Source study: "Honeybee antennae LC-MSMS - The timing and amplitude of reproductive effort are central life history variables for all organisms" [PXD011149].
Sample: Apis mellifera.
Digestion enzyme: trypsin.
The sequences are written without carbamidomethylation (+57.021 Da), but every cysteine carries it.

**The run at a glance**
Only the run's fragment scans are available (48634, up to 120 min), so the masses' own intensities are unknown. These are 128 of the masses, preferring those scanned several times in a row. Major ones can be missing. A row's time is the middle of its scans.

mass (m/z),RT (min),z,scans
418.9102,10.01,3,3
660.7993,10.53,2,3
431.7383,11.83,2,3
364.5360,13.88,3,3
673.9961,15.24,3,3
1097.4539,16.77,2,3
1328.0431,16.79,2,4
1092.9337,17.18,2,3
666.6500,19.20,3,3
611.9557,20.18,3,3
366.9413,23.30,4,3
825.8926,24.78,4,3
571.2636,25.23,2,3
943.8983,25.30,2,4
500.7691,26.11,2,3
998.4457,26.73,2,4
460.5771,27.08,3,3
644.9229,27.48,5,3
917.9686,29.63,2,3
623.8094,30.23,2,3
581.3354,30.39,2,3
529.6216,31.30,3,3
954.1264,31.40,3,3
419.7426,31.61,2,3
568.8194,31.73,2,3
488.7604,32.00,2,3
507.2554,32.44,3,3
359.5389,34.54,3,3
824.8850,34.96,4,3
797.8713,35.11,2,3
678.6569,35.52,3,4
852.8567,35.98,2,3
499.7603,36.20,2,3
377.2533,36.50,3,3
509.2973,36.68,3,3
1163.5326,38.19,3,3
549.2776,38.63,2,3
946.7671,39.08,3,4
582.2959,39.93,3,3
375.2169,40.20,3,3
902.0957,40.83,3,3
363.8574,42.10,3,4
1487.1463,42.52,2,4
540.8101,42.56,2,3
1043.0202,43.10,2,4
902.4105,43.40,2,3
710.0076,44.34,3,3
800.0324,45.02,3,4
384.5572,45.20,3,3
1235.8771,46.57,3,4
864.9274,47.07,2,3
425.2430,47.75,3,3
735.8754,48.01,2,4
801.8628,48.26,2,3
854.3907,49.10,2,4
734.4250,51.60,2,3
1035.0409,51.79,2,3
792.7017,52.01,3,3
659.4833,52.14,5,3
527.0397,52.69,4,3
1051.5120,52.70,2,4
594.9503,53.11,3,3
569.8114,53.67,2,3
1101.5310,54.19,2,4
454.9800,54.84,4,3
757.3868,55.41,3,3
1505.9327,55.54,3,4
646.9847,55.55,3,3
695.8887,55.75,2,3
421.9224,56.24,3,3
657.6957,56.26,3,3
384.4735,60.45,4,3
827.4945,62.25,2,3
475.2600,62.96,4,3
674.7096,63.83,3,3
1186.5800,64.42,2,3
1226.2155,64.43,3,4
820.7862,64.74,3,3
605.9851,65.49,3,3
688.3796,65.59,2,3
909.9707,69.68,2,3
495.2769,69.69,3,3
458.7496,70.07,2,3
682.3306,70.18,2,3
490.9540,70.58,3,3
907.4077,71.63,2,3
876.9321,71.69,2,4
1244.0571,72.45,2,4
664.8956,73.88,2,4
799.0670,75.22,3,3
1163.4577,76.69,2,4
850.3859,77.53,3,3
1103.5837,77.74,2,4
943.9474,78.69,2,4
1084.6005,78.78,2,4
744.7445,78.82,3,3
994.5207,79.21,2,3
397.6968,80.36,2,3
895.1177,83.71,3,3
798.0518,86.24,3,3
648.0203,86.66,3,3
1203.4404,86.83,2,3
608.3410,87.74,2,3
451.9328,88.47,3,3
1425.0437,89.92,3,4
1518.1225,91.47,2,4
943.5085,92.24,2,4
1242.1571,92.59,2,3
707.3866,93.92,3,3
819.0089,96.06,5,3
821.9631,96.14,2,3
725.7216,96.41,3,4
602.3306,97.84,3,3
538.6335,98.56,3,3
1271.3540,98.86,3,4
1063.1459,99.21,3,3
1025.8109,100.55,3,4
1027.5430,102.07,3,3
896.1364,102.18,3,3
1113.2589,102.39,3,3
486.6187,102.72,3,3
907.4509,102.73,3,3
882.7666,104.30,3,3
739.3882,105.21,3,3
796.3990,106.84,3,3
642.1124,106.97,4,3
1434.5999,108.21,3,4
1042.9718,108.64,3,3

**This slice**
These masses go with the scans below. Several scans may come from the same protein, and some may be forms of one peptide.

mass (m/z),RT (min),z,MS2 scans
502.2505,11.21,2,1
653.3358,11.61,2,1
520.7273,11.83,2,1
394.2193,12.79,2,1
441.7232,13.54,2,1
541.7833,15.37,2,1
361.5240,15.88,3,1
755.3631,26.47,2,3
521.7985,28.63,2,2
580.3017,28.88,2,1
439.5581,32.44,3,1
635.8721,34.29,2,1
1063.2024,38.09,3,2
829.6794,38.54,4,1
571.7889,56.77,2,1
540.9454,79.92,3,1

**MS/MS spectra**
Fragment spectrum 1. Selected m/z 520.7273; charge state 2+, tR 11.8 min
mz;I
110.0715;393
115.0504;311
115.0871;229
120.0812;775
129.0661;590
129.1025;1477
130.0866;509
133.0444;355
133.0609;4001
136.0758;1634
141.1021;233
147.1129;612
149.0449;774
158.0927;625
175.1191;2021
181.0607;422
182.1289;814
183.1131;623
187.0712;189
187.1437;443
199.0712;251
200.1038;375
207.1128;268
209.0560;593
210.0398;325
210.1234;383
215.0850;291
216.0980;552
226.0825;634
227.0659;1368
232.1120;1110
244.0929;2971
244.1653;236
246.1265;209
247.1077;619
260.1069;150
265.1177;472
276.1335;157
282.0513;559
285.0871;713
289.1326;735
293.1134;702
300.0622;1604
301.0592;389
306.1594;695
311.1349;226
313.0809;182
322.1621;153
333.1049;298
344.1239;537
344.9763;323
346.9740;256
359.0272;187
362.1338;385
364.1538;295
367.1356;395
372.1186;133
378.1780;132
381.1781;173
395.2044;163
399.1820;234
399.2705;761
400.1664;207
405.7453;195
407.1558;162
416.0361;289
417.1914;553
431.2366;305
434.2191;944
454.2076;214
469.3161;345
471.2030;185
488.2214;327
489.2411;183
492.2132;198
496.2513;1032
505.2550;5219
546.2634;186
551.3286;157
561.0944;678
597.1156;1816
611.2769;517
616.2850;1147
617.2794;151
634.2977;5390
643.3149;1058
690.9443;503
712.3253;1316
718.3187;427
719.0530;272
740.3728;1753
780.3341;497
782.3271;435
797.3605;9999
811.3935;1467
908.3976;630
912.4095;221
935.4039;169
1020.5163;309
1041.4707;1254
ID: DQYEAQMR
Est. probability: 0.99
Source protein: Lamin-C isoform X1 (LOC413222, A0A7M7IPV2)
Matched peaks: 175.1191 = y_1 +R, 306.1594 = y_2 +M, 434.2191 = y_3 +Q, 505.2550 = y_4 +A, 634.2977 = y_5 +E, 797.3605 = y_6 +Y, 399.1820 = y_6++, 244.0929 = b_2 +DQ, 407.1558 = b_3 +Y, 158.0927 = y_1-NH3, 289.1326 = y_2-NH3, 417.1914 = y_3-NH3, 616.2850 = y_5-H2O, 780.3341 = y_6-NH3, 908.3976 = y_7-NH3, 454.2076 = y_7-H2O++, 226.0825 = b_2-H2O, 227.0659 = b_2-NH3, 216.0980 = a_2, 200.1038 = internal AQ, 232.1120 = internal QM-CO, 260.1069 = internal QM, 265.1177 = internal YE-CO, 293.1134 = internal YE, 136.0758 = immonium Y

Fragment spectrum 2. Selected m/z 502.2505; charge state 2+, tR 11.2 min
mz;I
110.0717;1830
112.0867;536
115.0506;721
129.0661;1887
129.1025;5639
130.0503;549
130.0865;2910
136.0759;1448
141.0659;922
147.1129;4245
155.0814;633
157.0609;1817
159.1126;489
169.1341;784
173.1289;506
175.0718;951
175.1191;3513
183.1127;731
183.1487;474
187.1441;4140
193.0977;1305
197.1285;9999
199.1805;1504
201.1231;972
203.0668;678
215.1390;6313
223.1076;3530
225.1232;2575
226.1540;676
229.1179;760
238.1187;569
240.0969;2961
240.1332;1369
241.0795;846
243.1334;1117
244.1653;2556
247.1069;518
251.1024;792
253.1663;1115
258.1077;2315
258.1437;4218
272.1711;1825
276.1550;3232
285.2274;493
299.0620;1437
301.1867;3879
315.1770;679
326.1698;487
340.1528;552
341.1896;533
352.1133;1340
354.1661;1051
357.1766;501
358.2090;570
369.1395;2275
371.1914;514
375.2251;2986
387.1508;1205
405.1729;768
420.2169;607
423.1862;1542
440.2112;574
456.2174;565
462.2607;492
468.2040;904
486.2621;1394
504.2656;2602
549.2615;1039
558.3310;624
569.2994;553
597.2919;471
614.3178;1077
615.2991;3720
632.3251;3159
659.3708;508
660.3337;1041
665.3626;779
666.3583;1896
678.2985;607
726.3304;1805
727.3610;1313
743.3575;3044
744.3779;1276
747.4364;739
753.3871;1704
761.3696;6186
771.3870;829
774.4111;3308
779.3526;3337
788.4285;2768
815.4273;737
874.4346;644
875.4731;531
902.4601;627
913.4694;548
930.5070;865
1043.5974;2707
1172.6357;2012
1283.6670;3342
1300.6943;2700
ID: ELEQEVEK
Est. probability: 0.99
Source protein: Lamin-C isoform X1 (LOC413222, A0A7M7IPV2)
Matched peaks: 147.1129 = y_1 +K, 276.1550 = y_2 +E, 375.2251 = y_3 +V, 504.2656 = y_4 +E, 632.3251 = y_5 +Q, 761.3696 = y_6 +E, 243.1334 = b_2 +EL, 129.1025 = y_1-H2O, 130.0865 = y_1-NH3, 258.1437 = y_2-H2O, 614.3178 = y_5-H2O, 615.2991 = y_5-NH3, 743.3575 = y_6-H2O, 225.1232 = b_2-H2O, 354.1661 = b_3-H2O, 215.1390 = a_2, 357.1766 = internal QEV, 369.1395 = internal EQE-H2O, 371.1914 = internal LEQ, 387.1508 = internal EQE

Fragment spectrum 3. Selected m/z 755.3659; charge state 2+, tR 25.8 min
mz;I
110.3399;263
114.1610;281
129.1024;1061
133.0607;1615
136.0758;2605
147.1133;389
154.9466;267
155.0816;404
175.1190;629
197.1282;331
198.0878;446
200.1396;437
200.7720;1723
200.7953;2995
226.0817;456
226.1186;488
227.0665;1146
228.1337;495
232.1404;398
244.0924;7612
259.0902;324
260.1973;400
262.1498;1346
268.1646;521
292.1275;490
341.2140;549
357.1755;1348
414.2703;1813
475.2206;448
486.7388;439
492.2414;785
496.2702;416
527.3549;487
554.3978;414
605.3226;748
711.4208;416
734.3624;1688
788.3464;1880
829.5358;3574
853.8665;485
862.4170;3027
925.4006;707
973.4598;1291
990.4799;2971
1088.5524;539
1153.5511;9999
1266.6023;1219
ID: DQIYQQELTESR
Est. probability: 0.99
Source protein: Lamin-C isoform X1 (LOC413222, A0A7M7IPV2)
Matched peaks: 175.1190 = y_1 +R, 262.1498 = y_2 +S, 492.2414 = y_4 +TE, 605.3226 = y_5 +L, 734.3624 = y_6 +E, 862.4170 = y_7 +Q, 990.4799 = y_8 +Q, 1153.5511 = y_9 +Y, 244.0924 = b_2 +DQ, 357.1755 = b_3 +I, 475.2206 = y_4-NH3, 973.4598 = y_8-NH3, 486.7388 = y_8-H2O++, 226.0817 = b_2-H2O, 227.0665 = b_2-NH3, 292.1275 = internal YQ, 136.0758 = immonium Y

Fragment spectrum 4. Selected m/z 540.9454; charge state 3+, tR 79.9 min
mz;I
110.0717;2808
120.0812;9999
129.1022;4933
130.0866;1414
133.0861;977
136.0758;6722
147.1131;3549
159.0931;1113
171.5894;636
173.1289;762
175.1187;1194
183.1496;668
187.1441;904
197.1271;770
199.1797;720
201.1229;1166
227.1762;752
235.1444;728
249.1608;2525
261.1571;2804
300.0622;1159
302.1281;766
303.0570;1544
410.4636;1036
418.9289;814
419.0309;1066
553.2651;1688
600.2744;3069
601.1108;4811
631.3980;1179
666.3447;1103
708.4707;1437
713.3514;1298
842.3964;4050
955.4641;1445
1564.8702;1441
ID: ANREEIELLYENK
Est. probability: 0.99
Source protein: Lamin-C isoform X1 (LOC413222, A0A7M7IPV2)
Matched peaks: 147.1131 = y_1 +K, 261.1571 = y_2 +N, 553.2651 = y_4 +YE, 666.3447 = y_5 +L, 600.2744 = b_5, 713.3514 = b_6 +I, 842.3964 = b_7 +E, 129.1022 = y_1-H2O, 130.0866 = y_1-NH3, 136.0758 = immonium Y

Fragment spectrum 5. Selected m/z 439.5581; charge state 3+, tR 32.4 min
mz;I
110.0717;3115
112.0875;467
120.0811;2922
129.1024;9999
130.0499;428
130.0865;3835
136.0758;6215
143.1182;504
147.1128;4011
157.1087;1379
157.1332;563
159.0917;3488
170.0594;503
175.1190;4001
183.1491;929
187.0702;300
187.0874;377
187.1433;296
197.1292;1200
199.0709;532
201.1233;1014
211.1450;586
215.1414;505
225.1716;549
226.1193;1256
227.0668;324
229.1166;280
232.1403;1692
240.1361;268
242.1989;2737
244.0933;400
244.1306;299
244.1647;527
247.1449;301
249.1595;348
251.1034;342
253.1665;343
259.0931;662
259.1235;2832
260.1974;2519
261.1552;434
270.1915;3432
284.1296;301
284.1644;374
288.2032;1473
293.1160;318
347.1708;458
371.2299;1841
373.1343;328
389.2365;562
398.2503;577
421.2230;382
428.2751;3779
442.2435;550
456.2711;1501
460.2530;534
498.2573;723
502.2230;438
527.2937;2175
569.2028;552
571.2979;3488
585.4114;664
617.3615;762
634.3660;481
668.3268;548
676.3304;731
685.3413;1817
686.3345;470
ID: RLWDNNEELK
Est. probability: 0.99
Source protein: Lamin-C isoform X1 (LOC413222, A0A7M7IPV2)
Matched peaks: 147.1128 = y_1 +K, 260.1974 = y_2 +L, 389.2365 = y_3 +E, 270.1915 = b_2 +RL, 456.2711 = b_3 +W, 571.2979 = b_4 +D, 685.3413 = b_5 +N, 129.1024 = y_1-H2O, 130.0865 = y_1-NH3, 371.2299 = y_3-H2O, 253.1665 = b_2-NH3, 242.1989 = a_2, 428.2751 = a_3, 373.1343 = internal NEE, 112.0875 = immonium R-NH3, 159.0917 = immonium W

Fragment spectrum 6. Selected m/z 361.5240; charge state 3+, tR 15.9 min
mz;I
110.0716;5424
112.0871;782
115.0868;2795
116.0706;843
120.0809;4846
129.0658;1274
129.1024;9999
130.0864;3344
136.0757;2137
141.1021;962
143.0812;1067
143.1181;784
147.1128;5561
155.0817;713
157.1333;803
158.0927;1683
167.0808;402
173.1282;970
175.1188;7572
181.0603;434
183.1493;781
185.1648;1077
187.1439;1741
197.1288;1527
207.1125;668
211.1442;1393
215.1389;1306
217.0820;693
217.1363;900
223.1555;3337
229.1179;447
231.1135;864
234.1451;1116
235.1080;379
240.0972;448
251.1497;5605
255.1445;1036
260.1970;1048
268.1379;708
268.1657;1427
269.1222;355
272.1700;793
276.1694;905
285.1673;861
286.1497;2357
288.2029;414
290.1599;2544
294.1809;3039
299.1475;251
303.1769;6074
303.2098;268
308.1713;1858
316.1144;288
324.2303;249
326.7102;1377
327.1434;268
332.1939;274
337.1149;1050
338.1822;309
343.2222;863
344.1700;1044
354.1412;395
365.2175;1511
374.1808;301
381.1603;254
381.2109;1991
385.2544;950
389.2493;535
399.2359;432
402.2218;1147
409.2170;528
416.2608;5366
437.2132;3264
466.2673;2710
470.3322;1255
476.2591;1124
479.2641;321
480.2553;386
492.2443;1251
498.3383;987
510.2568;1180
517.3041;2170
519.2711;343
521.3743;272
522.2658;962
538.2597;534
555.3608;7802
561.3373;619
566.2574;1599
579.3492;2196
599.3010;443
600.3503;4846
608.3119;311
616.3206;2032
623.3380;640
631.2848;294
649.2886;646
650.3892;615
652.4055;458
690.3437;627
ID: HLGEETLQR
Est. probability: 0.99
Source protein: Lamin-C isoform X1 (LOC413222, A0A7M7IPV2)
Matched peaks: 175.1188 = y_1 +R, 303.1769 = y_2 +Q, 416.2608 = y_3 +L, 517.3041 = y_4 +T, 251.1497 = b_2 +HL, 308.1713 = b_3 +G, 437.2132 = b_4 +E, 566.2574 = b_5 +E, 158.0927 = y_1-NH3, 285.1673 = y_2-H2O, 286.1497 = y_2-NH3, 399.2359 = y_3-NH3, 290.1599 = b_3-H2O, 649.2886 = b_6-H2O, 223.1555 = a_2, 409.2170 = a_4, 538.2597 = a_5, 316.1144 = internal GEE, 110.0716 = immonium H, 112.0871 = immonium R-NH3

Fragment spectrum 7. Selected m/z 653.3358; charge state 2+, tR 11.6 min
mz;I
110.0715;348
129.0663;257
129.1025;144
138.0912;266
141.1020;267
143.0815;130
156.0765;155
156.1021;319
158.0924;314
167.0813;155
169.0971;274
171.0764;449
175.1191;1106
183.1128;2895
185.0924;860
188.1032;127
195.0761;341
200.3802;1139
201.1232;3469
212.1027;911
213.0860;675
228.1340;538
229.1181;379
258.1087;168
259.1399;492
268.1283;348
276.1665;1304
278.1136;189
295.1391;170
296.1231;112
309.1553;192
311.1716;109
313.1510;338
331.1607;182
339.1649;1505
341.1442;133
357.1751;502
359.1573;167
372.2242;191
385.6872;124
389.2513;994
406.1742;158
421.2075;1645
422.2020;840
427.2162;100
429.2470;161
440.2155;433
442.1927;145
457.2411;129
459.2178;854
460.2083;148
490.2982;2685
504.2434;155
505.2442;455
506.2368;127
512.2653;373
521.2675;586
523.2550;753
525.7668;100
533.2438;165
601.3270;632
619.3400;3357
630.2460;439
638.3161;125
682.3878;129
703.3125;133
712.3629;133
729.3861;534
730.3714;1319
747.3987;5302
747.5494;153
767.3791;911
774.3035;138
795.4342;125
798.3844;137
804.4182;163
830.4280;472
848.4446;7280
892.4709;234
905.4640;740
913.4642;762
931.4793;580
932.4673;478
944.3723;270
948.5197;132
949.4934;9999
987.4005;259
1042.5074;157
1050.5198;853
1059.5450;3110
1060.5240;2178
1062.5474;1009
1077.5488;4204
ID: EVQTTQETITR
Est. probability: 0.99
Source protein: Lamin-C isoform X1 (LOC413222, A0A7M7IPV2)
Matched peaks: 175.1191 = y_1 +R, 276.1665 = y_2 +T, 389.2513 = y_3 +I, 490.2982 = y_4 +T, 619.3400 = y_5 +E, 747.3987 = y_6 +Q, 848.4446 = y_7 +T, 949.4934 = y_8 +T, 1077.5488 = y_9 +Q, 229.1181 = b_2 +EV, 357.1751 = b_3 +Q, 158.0924 = y_1-NH3, 259.1399 = y_2-NH3, 372.2242 = y_3-NH3, 601.3270 = y_5-H2O, 729.3861 = y_6-H2O, 730.3714 = y_6-NH3, 830.4280 = y_7-H2O, 931.4793 = y_8-H2O, 932.4673 = y_8-NH3, 1059.5450 = y_9-H2O, 1060.5240 = y_9-NH3, 339.1649 = b_3-H2O, 440.2155 = b_4-H2O, 201.1232 = a_2, 228.1340 = internal VQ, 258.1087 = internal QE, 313.1510 = internal QTT-H2O, 331.1607 = internal QTT, 341.1442 = internal TQE-H2O, 359.1573 = internal TQE, 459.2178 = internal QTTQ

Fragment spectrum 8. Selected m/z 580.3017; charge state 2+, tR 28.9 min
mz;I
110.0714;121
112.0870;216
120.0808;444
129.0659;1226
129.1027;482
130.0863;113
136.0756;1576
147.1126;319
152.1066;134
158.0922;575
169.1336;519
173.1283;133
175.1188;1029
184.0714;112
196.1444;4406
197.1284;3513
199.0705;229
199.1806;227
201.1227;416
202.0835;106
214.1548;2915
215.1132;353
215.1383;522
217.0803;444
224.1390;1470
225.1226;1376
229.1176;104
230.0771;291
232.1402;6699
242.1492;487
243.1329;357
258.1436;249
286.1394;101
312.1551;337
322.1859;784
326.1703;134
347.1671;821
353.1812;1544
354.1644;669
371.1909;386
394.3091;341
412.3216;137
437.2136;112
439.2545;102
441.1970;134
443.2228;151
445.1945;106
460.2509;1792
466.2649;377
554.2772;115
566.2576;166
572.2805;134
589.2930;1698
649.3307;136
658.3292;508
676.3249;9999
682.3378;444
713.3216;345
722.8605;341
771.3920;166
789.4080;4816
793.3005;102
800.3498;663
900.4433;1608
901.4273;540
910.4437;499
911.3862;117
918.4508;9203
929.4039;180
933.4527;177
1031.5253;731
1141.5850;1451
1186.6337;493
ID: QIEISEIDGR
Est. probability: 0.99
Source protein: Lamin-C isoform X1 (LOC413222, A0A7M7IPV2)
Matched peaks: 175.1188 = y_1 +R, 232.1402 = y_2 +G, 347.1671 = y_3 +D, 460.2509 = y_4 +I, 589.2930 = y_5 +E, 676.3249 = y_6 +S, 789.4080 = y_7 +I, 918.4508 = y_8 +E, 1031.5253 = y_9 +I, 242.1492 = b_2 +QI, 371.1909 = b_3 +E, 158.0922 = y_1-NH3, 215.1132 = y_2-NH3, 443.2228 = y_4-NH3, 771.3920 = y_7-H2O, 900.4433 = y_8-H2O, 901.4273 = y_8-NH3, 224.1390 = b_2-H2O, 225.1226 = b_2-NH3, 353.1812 = b_3-H2O, 354.1644 = b_3-NH3, 466.2649 = b_4-H2O, 554.2772 = b_5-NH3, 682.3378 = b_6-H2O, 910.4437 = b_8-H2O, 214.1548 = a_2, 173.1283 = internal IS-CO, 199.0705 = internal SE-H2O, 201.1227 = internal IS, 215.1383 = internal IE-CO, 217.0803 = internal SE, 229.1176 = internal ID, 243.1329 = internal IE, 286.1394 = internal IDG, 445.1945 = internal SEID, 112.0870 = immonium R-NH3

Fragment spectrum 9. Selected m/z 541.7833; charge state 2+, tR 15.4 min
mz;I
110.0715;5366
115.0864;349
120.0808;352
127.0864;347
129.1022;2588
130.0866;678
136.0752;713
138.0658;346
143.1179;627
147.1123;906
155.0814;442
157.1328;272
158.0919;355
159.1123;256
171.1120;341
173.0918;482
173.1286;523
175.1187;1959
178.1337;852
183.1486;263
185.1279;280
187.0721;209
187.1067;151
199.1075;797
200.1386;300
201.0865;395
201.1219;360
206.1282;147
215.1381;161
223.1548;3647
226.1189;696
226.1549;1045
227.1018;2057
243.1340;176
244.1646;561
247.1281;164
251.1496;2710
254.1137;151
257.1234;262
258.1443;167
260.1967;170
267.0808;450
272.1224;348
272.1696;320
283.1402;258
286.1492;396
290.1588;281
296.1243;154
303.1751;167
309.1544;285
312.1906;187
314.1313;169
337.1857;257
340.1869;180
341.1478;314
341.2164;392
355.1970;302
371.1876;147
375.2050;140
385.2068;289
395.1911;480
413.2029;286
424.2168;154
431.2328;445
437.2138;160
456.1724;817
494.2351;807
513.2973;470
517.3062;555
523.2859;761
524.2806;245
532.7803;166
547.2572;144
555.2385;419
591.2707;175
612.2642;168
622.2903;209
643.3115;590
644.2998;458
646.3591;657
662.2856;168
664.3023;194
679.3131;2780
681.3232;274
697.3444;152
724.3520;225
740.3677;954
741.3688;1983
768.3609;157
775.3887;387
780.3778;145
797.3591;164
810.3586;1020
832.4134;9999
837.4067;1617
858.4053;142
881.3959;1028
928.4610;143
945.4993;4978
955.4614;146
Same neutral mass as scan 6, at another charge. Shared peaks include scan 6's b_2, b_4, y_1, y_2 and y_4.
ID: HLGEETLQR
Est. probability: 0.99
Source protein: Lamin-C isoform X1 (LOC413222, A0A7M7IPV2)
Matched peaks: 175.1187 = y_1 +R, 303.1751 = y_2 +Q, 517.3062 = y_4 +TL, 646.3591 = y_5 +E, 775.3887 = y_6 +E, 832.4134 = y_7 +G, 945.4993 = y_8 +L, 251.1496 = b_2 +HL, 437.2138 = b_4 +GE, 780.3778 = b_7 +ETL, 158.0919 = y_1-NH3, 286.1492 = y_2-NH3, 928.4610 = y_8-NH3, 290.1588 = b_3-H2O, 223.1548 = a_2, 532.7803 = prec-H2O++, 143.1179 = internal LG-CO, 171.1120 = internal LG, 187.0721 = internal GE, 215.1381 = internal TL, 110.0715 = immonium H

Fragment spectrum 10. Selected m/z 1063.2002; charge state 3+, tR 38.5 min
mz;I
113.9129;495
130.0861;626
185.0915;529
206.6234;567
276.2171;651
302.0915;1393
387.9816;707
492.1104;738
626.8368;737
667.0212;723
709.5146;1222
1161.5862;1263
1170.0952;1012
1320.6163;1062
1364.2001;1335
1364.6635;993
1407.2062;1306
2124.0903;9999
ID: TTATSSSNVQSPQFTSTPIGQRPGSPLSPTR
Est. probability: 0.60
Source protein: Lamin-C isoform X1 (LOC413222, A0A7M7IPV2), if the peptide is right
Matched peaks: 626.8368 = y_12++, 2124.0903 = y_20, 1170.0952 = y_22++ +QS, 1407.2062 = y_27++, 1364.6635 = b_27++, 1161.5862 = y_22-NH3++, 185.0915 = b_2-H2O

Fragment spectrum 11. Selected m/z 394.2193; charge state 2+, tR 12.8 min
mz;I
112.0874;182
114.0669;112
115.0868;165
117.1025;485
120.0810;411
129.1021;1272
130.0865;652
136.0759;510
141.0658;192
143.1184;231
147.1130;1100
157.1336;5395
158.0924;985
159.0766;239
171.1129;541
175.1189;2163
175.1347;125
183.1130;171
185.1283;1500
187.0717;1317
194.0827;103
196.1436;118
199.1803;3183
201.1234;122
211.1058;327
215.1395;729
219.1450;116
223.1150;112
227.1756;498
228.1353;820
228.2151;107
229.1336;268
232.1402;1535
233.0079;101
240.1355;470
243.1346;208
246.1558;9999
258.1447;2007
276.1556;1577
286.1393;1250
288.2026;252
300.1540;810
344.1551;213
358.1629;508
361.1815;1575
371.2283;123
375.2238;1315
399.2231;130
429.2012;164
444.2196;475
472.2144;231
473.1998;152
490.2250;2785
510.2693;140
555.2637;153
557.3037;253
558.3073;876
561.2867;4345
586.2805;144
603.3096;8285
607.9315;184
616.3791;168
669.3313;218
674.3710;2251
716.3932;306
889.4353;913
ID: ALLEDAR
Est. probability: 0.99
Source protein: Lamin-C isoform X1 (LOC413222, A0A7M7IPV2)
Matched peaks: 175.1189 = y_1 +R, 246.1558 = y_2 +A, 361.1815 = y_3 +D, 490.2250 = y_4 +E, 603.3096 = y_5 +L, 716.3932 = y_6 +L, 185.1283 = b_2 +AL, 158.0924 = y_1-NH3, 344.1551 = y_3-NH3, 472.2144 = y_4-H2O, 473.1998 = y_4-NH3, 586.2805 = y_5-NH3, 157.1336 = a_2, 159.0766 = internal DA-CO, 187.0717 = internal DA, 199.1803 = internal LL-CO, 215.1395 = internal LE-CO, 227.1756 = internal LL, 243.1346 = internal LE, 358.1629 = internal LED, 112.0874 = immonium R-NH3

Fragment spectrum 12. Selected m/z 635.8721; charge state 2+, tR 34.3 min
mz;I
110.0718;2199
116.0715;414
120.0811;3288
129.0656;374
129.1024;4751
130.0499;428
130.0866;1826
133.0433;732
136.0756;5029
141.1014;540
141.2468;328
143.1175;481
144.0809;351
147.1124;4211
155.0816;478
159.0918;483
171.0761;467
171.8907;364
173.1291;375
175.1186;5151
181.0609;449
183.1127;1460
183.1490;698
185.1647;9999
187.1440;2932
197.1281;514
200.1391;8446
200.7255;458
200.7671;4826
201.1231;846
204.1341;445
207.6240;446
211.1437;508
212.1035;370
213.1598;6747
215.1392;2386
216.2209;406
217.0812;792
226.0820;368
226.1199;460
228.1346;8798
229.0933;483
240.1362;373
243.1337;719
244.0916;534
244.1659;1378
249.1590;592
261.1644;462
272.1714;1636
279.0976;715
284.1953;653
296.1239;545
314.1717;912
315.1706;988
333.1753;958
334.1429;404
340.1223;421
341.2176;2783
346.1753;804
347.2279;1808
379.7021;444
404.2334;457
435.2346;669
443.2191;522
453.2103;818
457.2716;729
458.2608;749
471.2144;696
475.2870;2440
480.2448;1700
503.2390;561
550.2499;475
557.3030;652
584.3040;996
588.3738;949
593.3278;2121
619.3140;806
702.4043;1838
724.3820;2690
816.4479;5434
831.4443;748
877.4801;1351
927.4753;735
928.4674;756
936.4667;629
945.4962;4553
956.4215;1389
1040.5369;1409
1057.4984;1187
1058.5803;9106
ID: IVLENNIQSLK
Est. probability: 0.99
Source protein: Lamin-C isoform X1 (LOC413222, A0A7M7IPV2)
Matched peaks: 147.1124 = y_1 +K, 347.2279 = y_3 +SL, 475.2870 = y_4 +Q, 588.3738 = y_5 +I, 702.4043 = y_6 +N, 816.4479 = y_7 +N, 945.4962 = y_8 +E, 1058.5803 = y_9 +L, 213.1598 = b_2 +IV, 129.1024 = y_1-H2O, 130.0866 = y_1-NH3, 457.2716 = y_4-H2O, 458.2608 = y_4-NH3, 927.4753 = y_8-H2O, 928.4674 = y_8-NH3, 185.1647 = a_2

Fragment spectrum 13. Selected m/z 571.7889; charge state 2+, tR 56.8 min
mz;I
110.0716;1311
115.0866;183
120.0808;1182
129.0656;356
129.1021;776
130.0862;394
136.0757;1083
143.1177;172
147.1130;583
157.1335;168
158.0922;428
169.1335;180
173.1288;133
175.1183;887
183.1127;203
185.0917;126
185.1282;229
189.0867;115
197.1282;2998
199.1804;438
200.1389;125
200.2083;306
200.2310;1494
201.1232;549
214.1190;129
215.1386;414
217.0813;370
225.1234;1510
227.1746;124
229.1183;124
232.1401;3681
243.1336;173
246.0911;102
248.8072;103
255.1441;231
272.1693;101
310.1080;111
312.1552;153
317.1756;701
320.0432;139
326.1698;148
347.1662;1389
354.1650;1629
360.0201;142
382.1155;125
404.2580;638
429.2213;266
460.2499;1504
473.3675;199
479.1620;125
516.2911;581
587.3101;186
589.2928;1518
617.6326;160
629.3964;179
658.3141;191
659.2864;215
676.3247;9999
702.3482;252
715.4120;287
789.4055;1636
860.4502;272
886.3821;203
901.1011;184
Relative to scan 8, this peptide measures about 17.03 Da lighter. Recurring here: scan 8's y_1, y_2, y_3, y_4, y_5, y_6 and y_7. Shifted by that mass: that scan's b_2 to 225.1234, b_3 to 354.1650.
ID: (-17.03)-QIEISEIDGR
Est. probability: 0.99
Source protein: Lamin-C isoform X1 (LOC413222, A0A7M7IPV2)
Matched peaks: 175.1183 = y_1 +R, 232.1401 = y_2 +G, 347.1662 = y_3 +D, 460.2499 = y_4 +I, 589.2928 = y_5 +E, 676.3247 = y_6 +S, 789.4055 = y_7 +I, 225.1234 = b_2 +(-17.03)-QI, 354.1650 = b_3 +E, 158.0922 = y_1-NH3, 658.3141 = y_6-H2O, 197.1282 = a_2, 326.1698 = a_3, 173.1288 = internal IS-CO, 183.1127 = internal IS-H2O, 189.0867 = internal SE-CO, 201.1232 = internal IS, 215.1386 = internal IE-CO, 217.0813 = internal SE, 229.1183 = internal ID, 243.1336 = internal IE

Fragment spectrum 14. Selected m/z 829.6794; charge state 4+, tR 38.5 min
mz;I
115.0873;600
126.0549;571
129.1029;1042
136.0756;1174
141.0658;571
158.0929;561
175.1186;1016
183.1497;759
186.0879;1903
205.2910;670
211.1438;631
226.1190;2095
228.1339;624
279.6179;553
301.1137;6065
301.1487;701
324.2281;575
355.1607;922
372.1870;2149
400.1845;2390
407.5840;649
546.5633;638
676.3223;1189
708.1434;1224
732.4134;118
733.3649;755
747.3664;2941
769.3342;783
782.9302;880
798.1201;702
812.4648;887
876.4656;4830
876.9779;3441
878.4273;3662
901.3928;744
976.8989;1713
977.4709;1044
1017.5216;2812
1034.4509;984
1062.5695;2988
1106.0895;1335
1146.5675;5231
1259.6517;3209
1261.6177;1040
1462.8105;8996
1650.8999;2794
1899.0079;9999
ID: KTTATSSSNVQSPQFTSTPIGQRPGSPLSPTR
Est. probability: 0.90
Source protein: Lamin-C isoform X1 (LOC413222, A0A7M7IPV2)
Matched peaks: 175.1186 = y_1 +R, 1462.8105 = y_14, 1650.8999 = y_16 +ST, 876.4656 = y_17++ +T, 1899.0079 = y_18 +F, 1062.5695 = y_20++ +PQ, 1106.0895 = y_21++ +S, 878.4273 = b_9, 977.4709 = b_10 +V, 158.0929 = y_1-NH3, 747.3664 = b_8-NH3, 183.1497 = internal PI-CO, 211.1438 = internal PI, 226.1190 = internal PQ, 228.1339 = internal VQ, 301.1487 = internal SNV
Looks chimeric with: ANDVIEGNIDVEDKK [z=2] - 186.0879 = b_2, 301.1137 = b_3, 400.1845 = b_4, 1017.5216 = y_9, 1146.5675 = y_10, 1259.6517 = y_11

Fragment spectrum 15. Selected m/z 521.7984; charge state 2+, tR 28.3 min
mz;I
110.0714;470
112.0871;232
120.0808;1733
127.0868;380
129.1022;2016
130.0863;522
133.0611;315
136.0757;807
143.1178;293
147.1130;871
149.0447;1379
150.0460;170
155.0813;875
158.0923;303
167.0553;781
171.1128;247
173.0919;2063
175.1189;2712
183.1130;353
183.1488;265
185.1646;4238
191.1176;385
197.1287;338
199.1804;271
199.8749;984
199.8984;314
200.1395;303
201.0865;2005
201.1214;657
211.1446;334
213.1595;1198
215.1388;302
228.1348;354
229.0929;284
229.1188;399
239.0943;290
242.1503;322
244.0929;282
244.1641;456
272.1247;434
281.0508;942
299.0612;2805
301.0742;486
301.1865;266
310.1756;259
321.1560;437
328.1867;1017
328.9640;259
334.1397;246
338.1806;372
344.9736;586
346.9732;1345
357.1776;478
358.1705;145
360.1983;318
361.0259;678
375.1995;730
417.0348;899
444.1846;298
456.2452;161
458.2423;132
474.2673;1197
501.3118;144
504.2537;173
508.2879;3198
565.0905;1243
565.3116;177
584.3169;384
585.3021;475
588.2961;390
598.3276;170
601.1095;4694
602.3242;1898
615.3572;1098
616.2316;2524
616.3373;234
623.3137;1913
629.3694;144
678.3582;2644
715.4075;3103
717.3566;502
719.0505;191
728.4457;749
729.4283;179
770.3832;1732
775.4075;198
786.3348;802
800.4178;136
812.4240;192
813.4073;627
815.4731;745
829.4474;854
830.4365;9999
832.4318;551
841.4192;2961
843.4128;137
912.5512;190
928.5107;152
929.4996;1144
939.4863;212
ID: LVDLQVAER
Est. probability: 0.99
Source protein: Lamin-C isoform X1 (LOC413222, A0A7M7IPV2)
Matched peaks: 175.1189 = y_1 +R, 375.1995 = y_3 +AE, 474.2673 = y_4 +V, 602.3242 = y_5 +Q, 715.4075 = y_6 +L, 830.4365 = y_7 +D, 929.4996 = y_8 +V, 213.1595 = b_2 +LV, 328.1867 = b_3 +D, 158.0923 = y_1-NH3, 358.1705 = y_3-NH3, 584.3169 = y_5-H2O, 585.3021 = y_5-NH3, 812.4240 = y_7-H2O, 813.4073 = y_7-NH3, 310.1756 = b_3-H2O, 185.1646 = a_2, 357.1776 = internal DLQ, 456.2452 = internal VDLQ, 112.0871 = immonium R-NH3

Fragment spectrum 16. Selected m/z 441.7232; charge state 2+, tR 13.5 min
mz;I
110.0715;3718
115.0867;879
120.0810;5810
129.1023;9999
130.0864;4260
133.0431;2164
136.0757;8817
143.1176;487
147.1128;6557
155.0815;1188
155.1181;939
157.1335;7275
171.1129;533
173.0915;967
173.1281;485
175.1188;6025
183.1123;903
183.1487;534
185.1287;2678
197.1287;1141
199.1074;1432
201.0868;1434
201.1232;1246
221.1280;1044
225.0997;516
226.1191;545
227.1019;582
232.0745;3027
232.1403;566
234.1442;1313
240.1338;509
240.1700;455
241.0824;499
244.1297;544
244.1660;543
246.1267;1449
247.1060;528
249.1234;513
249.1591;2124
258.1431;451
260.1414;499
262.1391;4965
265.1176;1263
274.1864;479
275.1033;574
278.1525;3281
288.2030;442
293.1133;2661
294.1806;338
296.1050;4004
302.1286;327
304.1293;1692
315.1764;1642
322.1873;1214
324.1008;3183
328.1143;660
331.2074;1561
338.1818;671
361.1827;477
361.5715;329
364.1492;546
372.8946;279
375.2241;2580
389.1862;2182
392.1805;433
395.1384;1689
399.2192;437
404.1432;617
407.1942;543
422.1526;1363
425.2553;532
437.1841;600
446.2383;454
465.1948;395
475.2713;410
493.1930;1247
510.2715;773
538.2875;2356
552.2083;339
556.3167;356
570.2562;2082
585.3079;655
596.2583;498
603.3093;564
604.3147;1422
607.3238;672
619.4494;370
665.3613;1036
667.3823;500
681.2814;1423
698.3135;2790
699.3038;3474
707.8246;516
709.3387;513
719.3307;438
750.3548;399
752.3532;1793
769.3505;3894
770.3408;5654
ID: LACYIDK
Est. probability: 0.99
Source protein: Lamin-C isoform X1 (LOC413222, A0A7M7IPV2)
Matched peaks: 147.1128 = y_1 +K, 262.1391 = y_2 +D, 375.2241 = y_3 +I, 538.2875 = y_4 +Y, 698.3135 = y_5 +C, 769.3505 = y_6 +A, 185.1287 = b_2 +LA, 129.1023 = y_1-H2O, 130.0864 = y_1-NH3, 244.1297 = y_2-H2O, 157.1335 = a_2, 392.1805 = internal YID, 395.1384 = internal ACY, 437.1841 = internal CYI, 552.2083 = internal CYID, 133.0431 = immonium C(cam), 136.0757 = immonium Y

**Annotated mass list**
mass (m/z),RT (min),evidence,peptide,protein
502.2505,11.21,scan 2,ELEQEVEK,Lamin-C isoform X1 (A0A7M7IPV2)
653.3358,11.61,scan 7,EVQTTQETITR,Lamin-C isoform X1 (A0A7M7IPV2)
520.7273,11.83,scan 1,DQYEAQMR,Lamin-C isoform X1 (A0A7M7IPV2)
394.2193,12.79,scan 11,ALLEDAR,Lamin-C isoform X1 (A0A7M7IPV2)
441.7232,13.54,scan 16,LACYIDK,Lamin-C isoform X1 (A0A7M7IPV2)
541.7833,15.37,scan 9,HLGEETLQR,Lamin-C isoform X1 (A0A7M7IPV2)
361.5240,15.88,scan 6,HLGEETLQR,Lamin-C isoform X1 (A0A7M7IPV2)
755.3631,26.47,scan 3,DQIYQQELTESR,Lamin-C isoform X1 (A0A7M7IPV2)
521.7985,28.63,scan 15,LVDLQVAER,Lamin-C isoform X1 (A0A7M7IPV2)
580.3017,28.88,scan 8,QIEISEIDGR,Lamin-C isoform X1 (A0A7M7IPV2)
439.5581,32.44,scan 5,RLWDNNEELK,Lamin-C isoform X1 (A0A7M7IPV2)
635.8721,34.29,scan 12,IVLENNIQSLK,Lamin-C isoform X1 (A0A7M7IPV2)
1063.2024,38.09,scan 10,TTATSSSNVQSPQFTSTPIGQRPGSPLSPTR (uncertain),"Lamin-C isoform X1 (A0A7M7IPV2), if the peptide is right"
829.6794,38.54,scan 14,KTTATSSSNVQSPQFTSTPIGQRPGSPLSPTR,Lamin-C isoform X1 (A0A7M7IPV2)
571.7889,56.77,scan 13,(-17.03)-QIEISEIDGR,Lamin-C isoform X1 (A0A7M7IPV2)
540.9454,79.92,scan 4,ANREEIELLYENK,Lamin-C isoform X1 (A0A7M7IPV2)

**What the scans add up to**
- Scans 1, 2, 3, 4, 5, 6, 7, 8, 9, 11, 12, 13, 14, 15 and 16: 13 peptides of Lamin-C isoform X1 (LOC413222, A0A7M7IPV2). These scans cover residues 8-39, 56-62, 76-86, 122-131, 138-146, 178-185, 188-194, 196-215, 222-233, 237-246 and 264-284 of its 633 residues. Scan 10 may belong here too.